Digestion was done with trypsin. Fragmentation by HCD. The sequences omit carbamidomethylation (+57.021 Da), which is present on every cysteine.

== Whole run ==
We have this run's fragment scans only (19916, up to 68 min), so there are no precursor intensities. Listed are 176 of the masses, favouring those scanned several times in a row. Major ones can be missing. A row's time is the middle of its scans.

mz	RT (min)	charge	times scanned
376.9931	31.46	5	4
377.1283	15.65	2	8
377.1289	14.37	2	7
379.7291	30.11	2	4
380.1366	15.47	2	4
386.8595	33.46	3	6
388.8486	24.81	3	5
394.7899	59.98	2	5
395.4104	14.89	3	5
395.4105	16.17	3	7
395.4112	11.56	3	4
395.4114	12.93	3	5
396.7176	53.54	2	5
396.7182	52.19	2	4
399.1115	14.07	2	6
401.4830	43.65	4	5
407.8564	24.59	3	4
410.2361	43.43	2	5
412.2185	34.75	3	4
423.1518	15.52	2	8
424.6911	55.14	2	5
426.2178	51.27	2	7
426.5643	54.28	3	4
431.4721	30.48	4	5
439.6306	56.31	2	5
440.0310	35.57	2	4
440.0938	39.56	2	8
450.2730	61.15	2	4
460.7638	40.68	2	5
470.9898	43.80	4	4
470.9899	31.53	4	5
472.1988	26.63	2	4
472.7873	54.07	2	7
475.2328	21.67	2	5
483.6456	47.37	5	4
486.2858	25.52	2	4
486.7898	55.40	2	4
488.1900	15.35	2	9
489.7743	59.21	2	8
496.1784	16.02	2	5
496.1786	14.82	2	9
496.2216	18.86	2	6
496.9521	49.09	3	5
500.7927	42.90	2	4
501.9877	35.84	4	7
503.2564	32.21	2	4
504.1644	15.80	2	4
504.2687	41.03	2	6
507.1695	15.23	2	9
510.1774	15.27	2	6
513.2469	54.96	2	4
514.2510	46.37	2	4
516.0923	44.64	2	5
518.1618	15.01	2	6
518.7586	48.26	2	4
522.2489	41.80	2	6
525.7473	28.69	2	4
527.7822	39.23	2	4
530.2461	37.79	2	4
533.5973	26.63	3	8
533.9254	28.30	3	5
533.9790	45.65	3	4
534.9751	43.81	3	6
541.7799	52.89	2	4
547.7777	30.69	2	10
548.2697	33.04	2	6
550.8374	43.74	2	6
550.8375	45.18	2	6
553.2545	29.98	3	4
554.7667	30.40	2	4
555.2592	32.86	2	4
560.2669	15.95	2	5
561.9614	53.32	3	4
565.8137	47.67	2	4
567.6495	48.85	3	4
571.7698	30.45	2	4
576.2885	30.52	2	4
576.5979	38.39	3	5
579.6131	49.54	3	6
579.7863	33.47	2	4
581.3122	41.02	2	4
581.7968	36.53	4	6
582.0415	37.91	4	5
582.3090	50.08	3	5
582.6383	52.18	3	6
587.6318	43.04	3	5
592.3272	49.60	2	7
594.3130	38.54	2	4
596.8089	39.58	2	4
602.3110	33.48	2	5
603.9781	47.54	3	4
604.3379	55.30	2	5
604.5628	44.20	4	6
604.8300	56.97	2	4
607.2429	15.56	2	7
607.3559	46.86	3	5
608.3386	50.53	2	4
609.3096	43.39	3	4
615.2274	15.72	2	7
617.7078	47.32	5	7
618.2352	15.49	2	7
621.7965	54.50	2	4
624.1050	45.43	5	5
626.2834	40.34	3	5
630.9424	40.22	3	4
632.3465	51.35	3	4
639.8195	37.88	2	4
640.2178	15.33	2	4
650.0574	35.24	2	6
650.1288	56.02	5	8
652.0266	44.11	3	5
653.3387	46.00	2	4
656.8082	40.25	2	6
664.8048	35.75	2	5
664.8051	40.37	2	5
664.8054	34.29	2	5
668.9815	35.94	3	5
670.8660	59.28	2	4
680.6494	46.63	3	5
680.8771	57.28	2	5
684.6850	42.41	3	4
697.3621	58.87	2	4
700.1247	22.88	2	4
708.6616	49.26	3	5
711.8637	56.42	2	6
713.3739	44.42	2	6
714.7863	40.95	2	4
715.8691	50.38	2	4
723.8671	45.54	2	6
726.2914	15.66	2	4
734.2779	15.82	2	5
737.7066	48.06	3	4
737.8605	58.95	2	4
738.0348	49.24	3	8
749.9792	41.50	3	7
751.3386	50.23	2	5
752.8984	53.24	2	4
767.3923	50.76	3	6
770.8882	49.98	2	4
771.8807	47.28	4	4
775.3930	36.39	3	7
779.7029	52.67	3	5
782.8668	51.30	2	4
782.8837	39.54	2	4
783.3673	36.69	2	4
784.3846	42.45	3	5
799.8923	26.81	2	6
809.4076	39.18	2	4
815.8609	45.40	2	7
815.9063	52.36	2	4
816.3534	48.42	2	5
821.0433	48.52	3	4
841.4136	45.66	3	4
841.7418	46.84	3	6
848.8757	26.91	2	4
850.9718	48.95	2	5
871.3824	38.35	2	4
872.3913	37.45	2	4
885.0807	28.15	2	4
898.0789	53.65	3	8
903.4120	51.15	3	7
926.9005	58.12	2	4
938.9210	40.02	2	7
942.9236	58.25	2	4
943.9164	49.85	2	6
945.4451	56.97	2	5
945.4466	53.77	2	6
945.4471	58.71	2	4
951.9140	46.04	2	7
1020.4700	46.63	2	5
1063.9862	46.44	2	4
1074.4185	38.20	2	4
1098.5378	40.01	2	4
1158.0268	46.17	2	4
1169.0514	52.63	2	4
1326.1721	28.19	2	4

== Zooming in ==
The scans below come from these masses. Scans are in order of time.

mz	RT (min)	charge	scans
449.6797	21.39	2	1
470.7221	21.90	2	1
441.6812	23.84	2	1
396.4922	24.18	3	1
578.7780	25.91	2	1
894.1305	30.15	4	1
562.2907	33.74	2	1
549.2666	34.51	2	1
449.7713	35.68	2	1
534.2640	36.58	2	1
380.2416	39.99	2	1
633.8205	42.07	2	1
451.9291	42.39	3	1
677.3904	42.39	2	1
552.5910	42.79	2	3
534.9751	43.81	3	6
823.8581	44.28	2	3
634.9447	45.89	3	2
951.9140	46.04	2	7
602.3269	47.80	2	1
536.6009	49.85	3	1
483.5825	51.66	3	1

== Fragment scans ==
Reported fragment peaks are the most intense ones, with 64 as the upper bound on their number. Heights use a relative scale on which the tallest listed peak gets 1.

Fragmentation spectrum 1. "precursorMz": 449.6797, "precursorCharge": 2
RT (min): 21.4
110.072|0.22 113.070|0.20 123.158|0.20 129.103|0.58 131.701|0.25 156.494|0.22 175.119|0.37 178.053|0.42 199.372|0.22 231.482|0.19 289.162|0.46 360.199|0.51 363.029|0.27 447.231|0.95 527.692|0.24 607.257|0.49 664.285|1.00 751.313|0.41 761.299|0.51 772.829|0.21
What each peak is: 175.119 y1 +R, 289.162 y3 +GG, 360.199 y4 +A, 447.231 y5 +S, 607.257 y6 +C, 664.285 y7 +G, 751.313 y8 +S
Interpretation: M[Oxidation]SGCSAGGR (confidence 99%)

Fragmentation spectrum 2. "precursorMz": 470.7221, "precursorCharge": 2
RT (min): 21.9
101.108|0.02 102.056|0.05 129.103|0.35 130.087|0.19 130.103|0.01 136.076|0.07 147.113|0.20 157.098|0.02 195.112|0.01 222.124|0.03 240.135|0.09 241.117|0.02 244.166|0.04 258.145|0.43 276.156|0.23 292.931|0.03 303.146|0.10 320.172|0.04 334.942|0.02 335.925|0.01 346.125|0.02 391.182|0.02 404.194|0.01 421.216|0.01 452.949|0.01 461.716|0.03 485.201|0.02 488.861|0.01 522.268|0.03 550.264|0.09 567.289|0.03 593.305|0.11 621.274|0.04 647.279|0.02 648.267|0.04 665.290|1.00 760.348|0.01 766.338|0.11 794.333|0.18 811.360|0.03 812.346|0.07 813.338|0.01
What each peak is: 147.113 y1 +K, 276.156 y2 +E, 391.182 y3 +D, 621.274 y5 +TE, 320.172 b2 +YR, 421.216 b3 +T, 550.264 b4 +E, 665.290 b5 +D, 794.333 b6 +E, 129.103 y1-H2O, 130.087 y1-NH3, 258.145 y2-H2O, 760.348 y6-NH3, 303.146 b2-NH3, 404.194 b3-NH3, 647.279 b5-H2O, 648.267 b5-NH3, 522.268 a4, 766.338 a6, 461.716 parent-H2O 2+, 346.125 int(TED), 101.108 Imm-K, 102.056 Imm-E, 136.076 Imm-Y
Interpretation: YRTEDEK (confidence 99%)

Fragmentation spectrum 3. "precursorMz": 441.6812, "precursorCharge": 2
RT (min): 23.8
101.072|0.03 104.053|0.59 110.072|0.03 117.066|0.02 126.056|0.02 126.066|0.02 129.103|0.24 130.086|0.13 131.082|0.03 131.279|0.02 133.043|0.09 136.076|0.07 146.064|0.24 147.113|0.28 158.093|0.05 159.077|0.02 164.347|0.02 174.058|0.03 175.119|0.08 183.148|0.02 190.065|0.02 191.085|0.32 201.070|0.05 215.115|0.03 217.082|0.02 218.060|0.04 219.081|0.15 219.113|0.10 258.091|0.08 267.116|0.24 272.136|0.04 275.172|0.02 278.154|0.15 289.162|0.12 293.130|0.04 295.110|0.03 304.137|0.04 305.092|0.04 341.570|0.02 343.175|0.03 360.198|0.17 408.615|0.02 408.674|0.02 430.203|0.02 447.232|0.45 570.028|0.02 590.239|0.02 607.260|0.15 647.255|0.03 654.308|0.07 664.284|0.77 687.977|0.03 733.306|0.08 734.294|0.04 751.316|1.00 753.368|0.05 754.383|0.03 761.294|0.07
Relative to scan 1, the neutral mass is about 16.00 Da lighter. Recurring here: that scan's y1, y3, y4, y5, y6, y7 and y8.
What each peak is: 175.119 y1 +R, 289.162 y3 +GG, 360.198 y4 +A, 447.232 y5 +S, 607.260 y6 +C, 304.137 y6 2+, 664.284 y7 +G, 751.316 y8 +S, 219.081 b2 +MS, 158.093 y1-NH3, 215.115 y2-NH3, 272.136 y3-NH3, 343.175 y4-NH3, 430.203 y5-NH3, 590.239 y6-NH3, 647.255 y7-NH3, 733.306 y8-H2O, 734.294 y8-NH3, 201.070 b2-H2O, 258.091 b3-H2O, 191.085 a2, 131.082 int(SA-CO), 159.077 int(SA), 190.065 int(GC-CO), 218.060 int(GC), 305.092 int(SGC), 104.053 Imm-M, 133.043 Imm-C(cam)
Interpretation: MSGCSAGGR (confidence 99%)

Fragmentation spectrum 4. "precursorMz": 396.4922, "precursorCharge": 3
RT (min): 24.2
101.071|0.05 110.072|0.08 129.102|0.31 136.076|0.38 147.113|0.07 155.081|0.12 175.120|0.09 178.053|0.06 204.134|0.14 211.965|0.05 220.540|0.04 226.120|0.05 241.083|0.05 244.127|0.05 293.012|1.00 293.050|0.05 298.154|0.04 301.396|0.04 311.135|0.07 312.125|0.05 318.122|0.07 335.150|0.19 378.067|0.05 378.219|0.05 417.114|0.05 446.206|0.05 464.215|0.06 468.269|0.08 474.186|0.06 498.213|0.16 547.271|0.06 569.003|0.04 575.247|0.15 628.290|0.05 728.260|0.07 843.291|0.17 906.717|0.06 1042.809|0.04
What each peak is: 175.120 y1 +R, 335.150 y2 +C, 498.213 y3 +Y, 728.260 y5 +DD, 843.291 y6 +D, 318.122 y2-NH3, 474.186 int(DKDD), 136.076 Imm-Y
Interpretation: TDKDDDYCR (confidence 99%)

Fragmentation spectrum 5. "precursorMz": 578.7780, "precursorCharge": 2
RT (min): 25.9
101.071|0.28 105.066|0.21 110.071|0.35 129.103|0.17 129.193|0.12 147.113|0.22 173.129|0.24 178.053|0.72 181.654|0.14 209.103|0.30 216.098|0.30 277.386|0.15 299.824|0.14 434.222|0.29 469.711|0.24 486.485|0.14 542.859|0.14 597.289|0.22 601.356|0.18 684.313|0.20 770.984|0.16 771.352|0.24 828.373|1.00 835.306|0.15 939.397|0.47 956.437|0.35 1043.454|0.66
What each peak is: 147.113 y1 +K, 434.222 y4 +GTE, 597.289 y5 +Y, 684.313 y6 +S, 771.352 y7 +S, 828.373 y8 +G, 956.437 y9 +Q, 1043.454 y10 +S, 129.103 y1-H2O, 939.397 y9-NH3, 469.711 y9-H2O 2+, 173.129 a2, 216.098 int(SQ), 101.071 Imm-Q
Interpretation: ISQGSSYGTEK (confidence 99%)

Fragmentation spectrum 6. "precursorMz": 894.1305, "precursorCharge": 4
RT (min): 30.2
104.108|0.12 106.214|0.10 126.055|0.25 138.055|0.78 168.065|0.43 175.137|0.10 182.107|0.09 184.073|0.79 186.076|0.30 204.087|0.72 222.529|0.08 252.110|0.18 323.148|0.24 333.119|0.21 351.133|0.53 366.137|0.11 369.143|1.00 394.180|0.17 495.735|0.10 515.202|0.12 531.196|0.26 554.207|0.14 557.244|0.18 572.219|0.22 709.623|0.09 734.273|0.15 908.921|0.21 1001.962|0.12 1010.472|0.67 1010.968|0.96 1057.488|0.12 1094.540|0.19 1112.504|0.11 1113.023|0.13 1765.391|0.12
What each peak is: -
Interpretation: no confident match

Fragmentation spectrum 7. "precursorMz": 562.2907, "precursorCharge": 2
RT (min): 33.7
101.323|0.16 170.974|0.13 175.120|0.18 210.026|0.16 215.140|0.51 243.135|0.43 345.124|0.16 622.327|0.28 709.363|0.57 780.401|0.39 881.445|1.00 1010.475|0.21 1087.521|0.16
What each peak is: 175.120 y1 +R, 622.327 y5, 709.363 y6 +S, 780.401 y7 +A, 881.445 y8 +T, 1010.475 y9 +E, 243.135 b2 +IE, 215.140 a2
Interpretation: IETASGNLYR (confidence 99%)

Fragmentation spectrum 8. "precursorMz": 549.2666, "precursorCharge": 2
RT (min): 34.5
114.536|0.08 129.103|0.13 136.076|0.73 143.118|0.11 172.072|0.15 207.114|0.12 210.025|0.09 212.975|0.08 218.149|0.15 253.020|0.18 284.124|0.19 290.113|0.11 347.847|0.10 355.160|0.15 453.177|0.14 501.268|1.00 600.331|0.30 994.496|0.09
What each peak is: 218.149 y2 +AK, 501.268 y5 +PGE, 600.331 y6 +V, 172.072 b2 +GN, 129.103 y1-H2O, 284.124 int(PGE), 355.160 int(PGEA), 136.076 Imm-Y
Interpretation: GNYYVPGEAK (confidence 90%)

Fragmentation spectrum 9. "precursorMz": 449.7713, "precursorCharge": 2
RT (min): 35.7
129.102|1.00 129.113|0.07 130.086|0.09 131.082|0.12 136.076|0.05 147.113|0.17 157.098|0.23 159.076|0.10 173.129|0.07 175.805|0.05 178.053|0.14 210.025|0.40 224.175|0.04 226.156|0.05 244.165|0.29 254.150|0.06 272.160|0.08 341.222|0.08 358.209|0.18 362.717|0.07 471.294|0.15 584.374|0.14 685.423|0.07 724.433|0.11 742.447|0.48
What each peak is: 147.113 y1 +K, 244.165 y2 +P, 358.209 y3 +N, 471.294 y4 +I, 584.374 y5 +I, 685.423 y6 +T, 742.447 y7 +G, 157.098 b2 +GV, 130.086 y1-NH3, 226.156 y2-H2O, 724.433 y7-H2O, 362.717 y7-H2O 2+, 129.102 a2, 131.082 int(GT-CO), 159.076 int(GT), 254.150 int(GTI-H2O), 272.160 int(GTI)
Interpretation: GVGTIINPK (confidence 99%)

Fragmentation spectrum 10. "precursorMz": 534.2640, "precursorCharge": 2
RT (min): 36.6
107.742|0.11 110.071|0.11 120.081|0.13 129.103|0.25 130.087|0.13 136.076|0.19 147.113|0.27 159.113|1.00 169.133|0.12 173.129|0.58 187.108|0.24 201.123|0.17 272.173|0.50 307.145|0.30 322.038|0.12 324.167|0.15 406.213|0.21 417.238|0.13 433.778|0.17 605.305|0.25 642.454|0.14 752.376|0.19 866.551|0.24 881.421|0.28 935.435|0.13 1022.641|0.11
What each peak is: 147.113 y1 +K, 307.145 y2 +C, 406.213 y3 +V, 605.305 y5 +AQ, 752.376 y6 +F, 881.421 y7 +E, 187.108 b2 +SV, 129.103 y1-H2O, 130.087 y1-NH3, 159.113 a2, 120.081 Imm-F
Interpretation: SVEFAQVCK (confidence 99%)

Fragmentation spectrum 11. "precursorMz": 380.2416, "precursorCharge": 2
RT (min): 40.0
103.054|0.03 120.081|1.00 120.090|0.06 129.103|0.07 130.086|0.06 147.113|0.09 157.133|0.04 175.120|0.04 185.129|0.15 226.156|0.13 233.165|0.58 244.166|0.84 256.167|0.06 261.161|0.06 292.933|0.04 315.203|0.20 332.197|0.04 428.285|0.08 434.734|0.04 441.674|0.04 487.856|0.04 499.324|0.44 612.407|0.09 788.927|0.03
What each peak is: 147.113 y1 +K, 244.166 y2 +P, 315.203 y3 +A, 428.285 y4 +L, 499.324 y5 +A, 612.407 y6 +I, 261.161 b2 +FI, 332.197 b3 +A, 129.103 y1-H2O, 130.086 y1-NH3, 226.156 y2-H2O, 233.165 a2, 157.133 int(IA-CO), 185.129 int(IA), 256.167 int(ALA), 120.081 Imm-F
Interpretation: FIALAPK (confidence 99%)

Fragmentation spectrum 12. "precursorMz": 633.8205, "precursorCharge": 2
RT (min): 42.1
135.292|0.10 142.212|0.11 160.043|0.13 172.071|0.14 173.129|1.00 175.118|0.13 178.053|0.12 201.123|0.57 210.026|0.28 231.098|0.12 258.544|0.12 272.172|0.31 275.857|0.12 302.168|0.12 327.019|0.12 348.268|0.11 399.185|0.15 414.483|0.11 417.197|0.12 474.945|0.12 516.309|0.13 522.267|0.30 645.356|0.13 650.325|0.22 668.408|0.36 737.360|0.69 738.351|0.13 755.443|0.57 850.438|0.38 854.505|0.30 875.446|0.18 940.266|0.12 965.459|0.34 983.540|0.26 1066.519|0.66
What each peak is: 175.118 y1 +R, 272.172 y2 +P, 522.267 y4 +SY, 650.325 y5 +Q, 737.360 y6 +S, 850.438 y7 +L, 965.459 y8 +D, 1066.519 y9 +T, 201.123 b2 +SL, 302.168 b3 +T, 417.197 b4 +D, 399.185 b4-H2O, 173.129 a2
Interpretation: SLTDLSQSYPR (confidence 99%)

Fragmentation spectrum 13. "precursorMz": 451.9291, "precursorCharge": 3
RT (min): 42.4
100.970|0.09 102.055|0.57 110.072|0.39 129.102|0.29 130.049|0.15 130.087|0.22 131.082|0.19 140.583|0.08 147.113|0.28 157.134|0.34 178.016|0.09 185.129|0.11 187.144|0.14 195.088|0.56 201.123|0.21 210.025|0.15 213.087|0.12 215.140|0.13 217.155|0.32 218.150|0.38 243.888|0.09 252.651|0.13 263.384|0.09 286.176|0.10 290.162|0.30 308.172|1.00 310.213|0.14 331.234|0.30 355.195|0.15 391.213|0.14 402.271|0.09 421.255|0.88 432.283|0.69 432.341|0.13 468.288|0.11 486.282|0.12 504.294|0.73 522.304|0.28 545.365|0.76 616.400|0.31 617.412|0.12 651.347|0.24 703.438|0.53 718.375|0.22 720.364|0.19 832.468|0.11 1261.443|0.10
What each peak is: 147.113 y1 +K, 218.150 y2 +A, 331.234 y3 +L, 432.283 y4 +T, 545.365 y5 +L, 616.400 y6 +A, 703.438 y7 +S, 832.468 y8 +E, 195.088 b2 +HG, 308.172 b3 +I, 421.255 b4 +L, 522.304 b5 +T, 651.347 b6 +E, 129.102 y1-H2O, 130.087 y1-NH3, 201.123 y2-NH3, 290.162 b3-H2O, 504.294 b5-H2O, 252.651 b5-H2O 2+, 720.364 b7-H2O, 157.134 int(AL-CO), 185.129 int(AL), 187.144 int(LT-CO), 215.140 int(LT), 286.176 int(ALT), 102.055 Imm-E, 110.072 Imm-H
Interpretation: HGILTESALTLAK (confidence 99%)

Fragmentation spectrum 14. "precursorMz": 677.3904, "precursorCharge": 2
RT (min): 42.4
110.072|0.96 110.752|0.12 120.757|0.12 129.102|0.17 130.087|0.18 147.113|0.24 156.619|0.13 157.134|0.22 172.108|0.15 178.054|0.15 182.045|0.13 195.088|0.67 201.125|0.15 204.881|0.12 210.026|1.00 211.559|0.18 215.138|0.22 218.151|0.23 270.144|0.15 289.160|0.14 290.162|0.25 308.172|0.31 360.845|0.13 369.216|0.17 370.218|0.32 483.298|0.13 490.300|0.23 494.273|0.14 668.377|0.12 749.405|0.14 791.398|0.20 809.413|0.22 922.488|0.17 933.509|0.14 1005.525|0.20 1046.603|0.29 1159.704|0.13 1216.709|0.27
Same neutral mass as scan 13, in a different charge state and at about the same time. Recurring here: that scan's b2, b3, y1 and y2.
What each peak is: 147.113 y1 +K, 218.151 y2 +A, 933.509 y9, 1046.603 y10 +L, 1159.704 y11 +I, 1216.709 y12 +G, 195.088 b2 +HG, 308.172 b3 +I, 809.413 b8, 922.488 b9 +L, 129.102 y1-H2O, 130.087 y1-NH3, 201.125 y2-NH3, 290.162 b3-H2O, 791.398 b8-H2O, 1005.525 b10-H2O, 668.377 parent-H2O 2+, 215.138 int(LT), 110.072 Imm-H
Interpretation: HGILTESALTLAK (confidence 99%)

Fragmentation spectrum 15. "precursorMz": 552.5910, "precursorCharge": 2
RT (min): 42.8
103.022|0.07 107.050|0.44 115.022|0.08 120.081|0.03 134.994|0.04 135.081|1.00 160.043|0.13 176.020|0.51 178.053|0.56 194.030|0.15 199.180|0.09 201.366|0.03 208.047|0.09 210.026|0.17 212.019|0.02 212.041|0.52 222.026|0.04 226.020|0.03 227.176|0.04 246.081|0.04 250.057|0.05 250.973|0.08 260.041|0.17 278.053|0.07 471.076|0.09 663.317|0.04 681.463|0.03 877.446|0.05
What each peak is: -
Interpretation: not identified

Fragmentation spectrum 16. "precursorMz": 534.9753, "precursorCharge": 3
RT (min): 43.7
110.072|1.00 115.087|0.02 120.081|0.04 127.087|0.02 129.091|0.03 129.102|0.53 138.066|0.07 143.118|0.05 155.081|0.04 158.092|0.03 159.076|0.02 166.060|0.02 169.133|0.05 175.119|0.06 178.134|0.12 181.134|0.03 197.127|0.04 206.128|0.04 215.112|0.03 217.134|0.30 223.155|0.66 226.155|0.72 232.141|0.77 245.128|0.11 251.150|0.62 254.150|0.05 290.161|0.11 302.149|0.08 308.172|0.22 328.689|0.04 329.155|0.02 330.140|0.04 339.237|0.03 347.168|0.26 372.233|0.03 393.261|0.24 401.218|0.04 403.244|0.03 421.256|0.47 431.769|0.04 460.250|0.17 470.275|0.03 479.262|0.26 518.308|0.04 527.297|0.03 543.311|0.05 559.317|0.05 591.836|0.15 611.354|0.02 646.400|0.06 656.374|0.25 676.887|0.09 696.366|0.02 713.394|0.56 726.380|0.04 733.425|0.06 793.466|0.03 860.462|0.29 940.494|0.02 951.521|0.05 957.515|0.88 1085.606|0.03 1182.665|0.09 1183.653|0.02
What each peak is: -
Interpretation: unidentified

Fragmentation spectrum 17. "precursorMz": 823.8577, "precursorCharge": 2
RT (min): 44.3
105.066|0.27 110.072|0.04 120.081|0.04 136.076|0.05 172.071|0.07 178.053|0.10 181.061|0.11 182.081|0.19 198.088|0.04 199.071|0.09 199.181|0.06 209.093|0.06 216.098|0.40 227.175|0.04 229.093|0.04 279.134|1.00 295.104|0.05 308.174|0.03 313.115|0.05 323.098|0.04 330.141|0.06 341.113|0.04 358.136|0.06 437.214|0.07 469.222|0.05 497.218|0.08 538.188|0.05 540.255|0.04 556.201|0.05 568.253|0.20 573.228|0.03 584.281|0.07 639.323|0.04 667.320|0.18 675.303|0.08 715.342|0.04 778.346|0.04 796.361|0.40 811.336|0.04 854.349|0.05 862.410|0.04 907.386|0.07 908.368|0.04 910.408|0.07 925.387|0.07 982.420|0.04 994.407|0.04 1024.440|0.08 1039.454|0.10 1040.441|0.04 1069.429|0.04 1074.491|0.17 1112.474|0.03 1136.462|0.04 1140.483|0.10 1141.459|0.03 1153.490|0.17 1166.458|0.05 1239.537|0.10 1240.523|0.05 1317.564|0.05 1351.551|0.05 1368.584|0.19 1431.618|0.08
What each peak is: 182.081 y1 +Y, 279.134 y2 +P, 715.342 y6, 862.410 y7 +F, 1074.491 y9 +PD, 1317.564 y12 +GGE, 1431.618 y13 +N, 216.098 b2 +SQ, 330.141 b3 +N, 573.228 b6 +GGE, 1069.429 b10, 1239.537 b12 +AV, 1368.584 b13 +E, 198.088 b2-H2O, 199.071 b2-NH3, 313.115 b3-NH3, 556.201 b6-NH3, 1351.551 b13-NH3, 172.071 int(NG), 229.093 int(NGG), 308.174 int(HAV), 358.136 int(NGGE), 437.214 int(HAVE), 497.218 int(PDFH), 568.253 int(PDFHA), 667.320 int(PDFHAV), 110.072 Imm-H, 120.081 Imm-F, 136.076 Imm-Y
Interpretation: SQNGGEPDFHAVEPY (confidence 99%)

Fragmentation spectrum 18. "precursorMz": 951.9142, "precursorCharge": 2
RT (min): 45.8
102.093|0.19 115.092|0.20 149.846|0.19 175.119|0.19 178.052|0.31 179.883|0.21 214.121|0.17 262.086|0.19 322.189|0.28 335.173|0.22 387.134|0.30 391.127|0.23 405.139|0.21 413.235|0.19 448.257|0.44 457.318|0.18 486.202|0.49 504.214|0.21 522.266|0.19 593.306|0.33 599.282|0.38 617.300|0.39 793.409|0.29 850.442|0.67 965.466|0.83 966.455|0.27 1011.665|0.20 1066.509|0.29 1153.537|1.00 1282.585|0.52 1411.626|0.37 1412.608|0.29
What each peak is: 175.119 y1 +R, 322.189 y2 +F, 522.266 y4 +AE, 593.306 y5 +A, 793.409 y7 +SL, 850.442 y8 +G, 965.466 y9 +N[Deamidated], 1066.509 y10 +T, 1153.537 y11 +S, 1282.585 y12 +E, 1411.626 y13 +E, 262.086 int(NM[Oxidation]), 391.127 int(NM[Oxidation]E)
Interpretation: VMNM[Oxidation]EESTN[Deamidated]GSLAAEFR (confidence 80%); else VM[Oxidation]NMEESTN[Deamidated]GSLAAEFR (confidence 20%)

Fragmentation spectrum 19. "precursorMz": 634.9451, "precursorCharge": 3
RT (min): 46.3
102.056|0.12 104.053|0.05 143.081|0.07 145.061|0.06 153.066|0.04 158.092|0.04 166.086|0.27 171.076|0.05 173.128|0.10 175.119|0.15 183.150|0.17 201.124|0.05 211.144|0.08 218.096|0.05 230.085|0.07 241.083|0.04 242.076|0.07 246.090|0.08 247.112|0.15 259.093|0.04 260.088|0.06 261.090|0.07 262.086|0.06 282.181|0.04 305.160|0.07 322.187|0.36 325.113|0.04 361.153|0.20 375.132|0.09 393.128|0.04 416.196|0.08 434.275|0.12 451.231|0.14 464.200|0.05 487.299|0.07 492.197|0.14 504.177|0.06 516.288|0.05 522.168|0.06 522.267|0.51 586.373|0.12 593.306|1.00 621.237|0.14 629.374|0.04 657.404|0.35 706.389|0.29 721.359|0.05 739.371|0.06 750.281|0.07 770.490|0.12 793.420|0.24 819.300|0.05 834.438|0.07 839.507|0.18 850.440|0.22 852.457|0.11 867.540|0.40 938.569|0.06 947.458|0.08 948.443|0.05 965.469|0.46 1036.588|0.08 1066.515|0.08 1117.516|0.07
What each peak is: 175.119 y1 +R, 322.187 y2 +F, 451.231 y3 +E, 522.267 y4 +A, 593.306 y5 +A, 706.389 y6 +L, 793.420 y7 +S, 850.440 y8 +G, 965.469 y9 +N[Deamidated], 1066.515 y10 +T, 247.112 b2 +VM[Oxidation], 361.153 b3 +N, 492.197 b4 +M, 621.237 b5 +E, 750.281 b6 +E, 158.092 y1-NH3, 305.160 y2-NH3, 947.458 y9-H2O, 948.443 y9-NH3, 819.300 b7-H2O, 464.200 a4, 143.081 int(AA), 145.061 int(GS), 173.128 int(SL-CO), 201.124 int(SL), 218.096 int(NM-CO), 241.083 int(EE-H2O), 242.076 int(N[Deamidated]GS-H2O), 246.090 int(NM), 259.093 int(EE), 260.088 int(N[Deamidated]GS), 261.090 int(ME), 262.086 int(M[Oxidation]N), 375.132 int(NME), 393.128 int(M[Oxidation]NM), 504.177 int(NMEE), 522.168 int(M[Oxidation]NME), 102.056 Imm-E, 104.053 Imm-M
Interpretation: VM[Oxidation]NMEESTN[Deamidated]GSLAAEFR (confidence 99%)

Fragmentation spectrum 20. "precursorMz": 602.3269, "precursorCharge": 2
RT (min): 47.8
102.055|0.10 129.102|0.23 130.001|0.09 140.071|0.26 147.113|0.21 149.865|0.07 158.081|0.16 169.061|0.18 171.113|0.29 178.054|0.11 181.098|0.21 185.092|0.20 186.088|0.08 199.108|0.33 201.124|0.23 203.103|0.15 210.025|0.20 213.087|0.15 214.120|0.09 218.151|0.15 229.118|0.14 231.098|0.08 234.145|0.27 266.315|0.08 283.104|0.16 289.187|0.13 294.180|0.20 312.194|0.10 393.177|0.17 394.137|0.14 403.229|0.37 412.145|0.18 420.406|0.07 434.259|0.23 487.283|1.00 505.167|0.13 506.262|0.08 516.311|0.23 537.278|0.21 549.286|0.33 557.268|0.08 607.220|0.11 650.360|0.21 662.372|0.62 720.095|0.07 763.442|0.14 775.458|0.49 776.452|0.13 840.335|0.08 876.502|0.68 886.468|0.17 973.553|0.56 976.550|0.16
What each peak is: 147.113 y1 +K, 234.145 y2 +S, 434.259 y4 +SI, 549.286 y5 +D, 662.372 y6 +L, 775.458 y7 +L, 876.502 y8 +T, 973.553 y9 +P, 487.283 y9 2+, 231.098 b2 +ET, 129.102 y1-H2O, 213.087 b2-H2O, 102.055 a1, 203.103 a2, 171.113 int(TP-CO), 181.098 int(TP-H2O), 199.108 int(TP), 201.124 int(SI), 229.118 int(LD), 294.180 int(PTL-H2O), 312.194 int(PTL)
Interpretation: ETPTLLDSISK (confidence 99%)

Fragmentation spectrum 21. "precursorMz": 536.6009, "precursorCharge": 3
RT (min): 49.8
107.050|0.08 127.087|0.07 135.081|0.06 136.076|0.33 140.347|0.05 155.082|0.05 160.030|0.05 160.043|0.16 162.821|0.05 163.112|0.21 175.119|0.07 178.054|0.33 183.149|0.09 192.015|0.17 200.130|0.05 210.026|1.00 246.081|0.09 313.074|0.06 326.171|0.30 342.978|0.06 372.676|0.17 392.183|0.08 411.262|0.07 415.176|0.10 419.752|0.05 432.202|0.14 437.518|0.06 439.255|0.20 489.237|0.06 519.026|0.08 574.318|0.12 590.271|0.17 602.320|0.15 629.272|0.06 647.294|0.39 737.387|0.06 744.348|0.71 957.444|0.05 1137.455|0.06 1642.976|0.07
What each peak is: 175.119 y1 +R, 432.202 y3 +PC, 590.271 y5 +SA, 647.294 y6 +G, 744.348 y7 +P, 372.676 y7 2+, 326.171 b3 +PID, 439.255 b4 +L, 602.320 b5 +Y, 415.176 y3-NH3, 183.149 a2, 411.262 a4, 127.087 int(PG-CO), 155.082 int(PG), 392.183 int(DLY), 136.076 Imm-Y
Interpretation: PIDLYYVPGSAPCR (confidence 99%)

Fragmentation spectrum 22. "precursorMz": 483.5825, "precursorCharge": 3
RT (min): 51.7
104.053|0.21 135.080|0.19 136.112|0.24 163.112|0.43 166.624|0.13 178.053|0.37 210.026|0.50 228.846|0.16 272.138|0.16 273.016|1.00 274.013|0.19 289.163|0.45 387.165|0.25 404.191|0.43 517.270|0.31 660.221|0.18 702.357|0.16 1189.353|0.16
What each peak is: 289.163 y2 +NR, 702.357 y6, 404.191 b3 +QFQ, 517.270 b4 +I, 272.138 y2-NH3, 387.165 b3-NH3, 104.053 Imm-M
Interpretation: QFQIVMNALDNR (confidence 90%)

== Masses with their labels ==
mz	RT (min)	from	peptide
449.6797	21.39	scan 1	M[Oxidation]SGCSAGGR
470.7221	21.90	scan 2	YRTEDEK
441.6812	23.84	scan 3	MSGCSAGGR
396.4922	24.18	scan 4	TDKDDDYCR
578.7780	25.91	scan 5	ISQGSSYGTEK
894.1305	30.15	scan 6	unknown
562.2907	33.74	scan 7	IETASGNLYR
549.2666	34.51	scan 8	GNYYVPGEAK
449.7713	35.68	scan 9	GVGTIINPK
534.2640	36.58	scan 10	SVEFAQVCK
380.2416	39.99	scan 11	FIALAPK
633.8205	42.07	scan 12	SLTDLSQSYPR
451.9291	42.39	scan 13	HGILTESALTLAK
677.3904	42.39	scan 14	HGILTESALTLAK
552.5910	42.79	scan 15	unknown
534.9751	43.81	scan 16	unknown
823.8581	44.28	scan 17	SQNGGEPDFHAVEPY
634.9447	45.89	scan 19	VM[Oxidation]NMEESTN[Deamidated]GSLAAEFR
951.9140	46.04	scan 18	VMNM[Oxidation]EESTN[Deamidated]GSLAAEFR (site uncertain)
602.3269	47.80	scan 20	ETPTLLDSISK
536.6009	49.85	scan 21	PIDLYYVPGSAPCR
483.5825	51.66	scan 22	QFQIVMNALDNR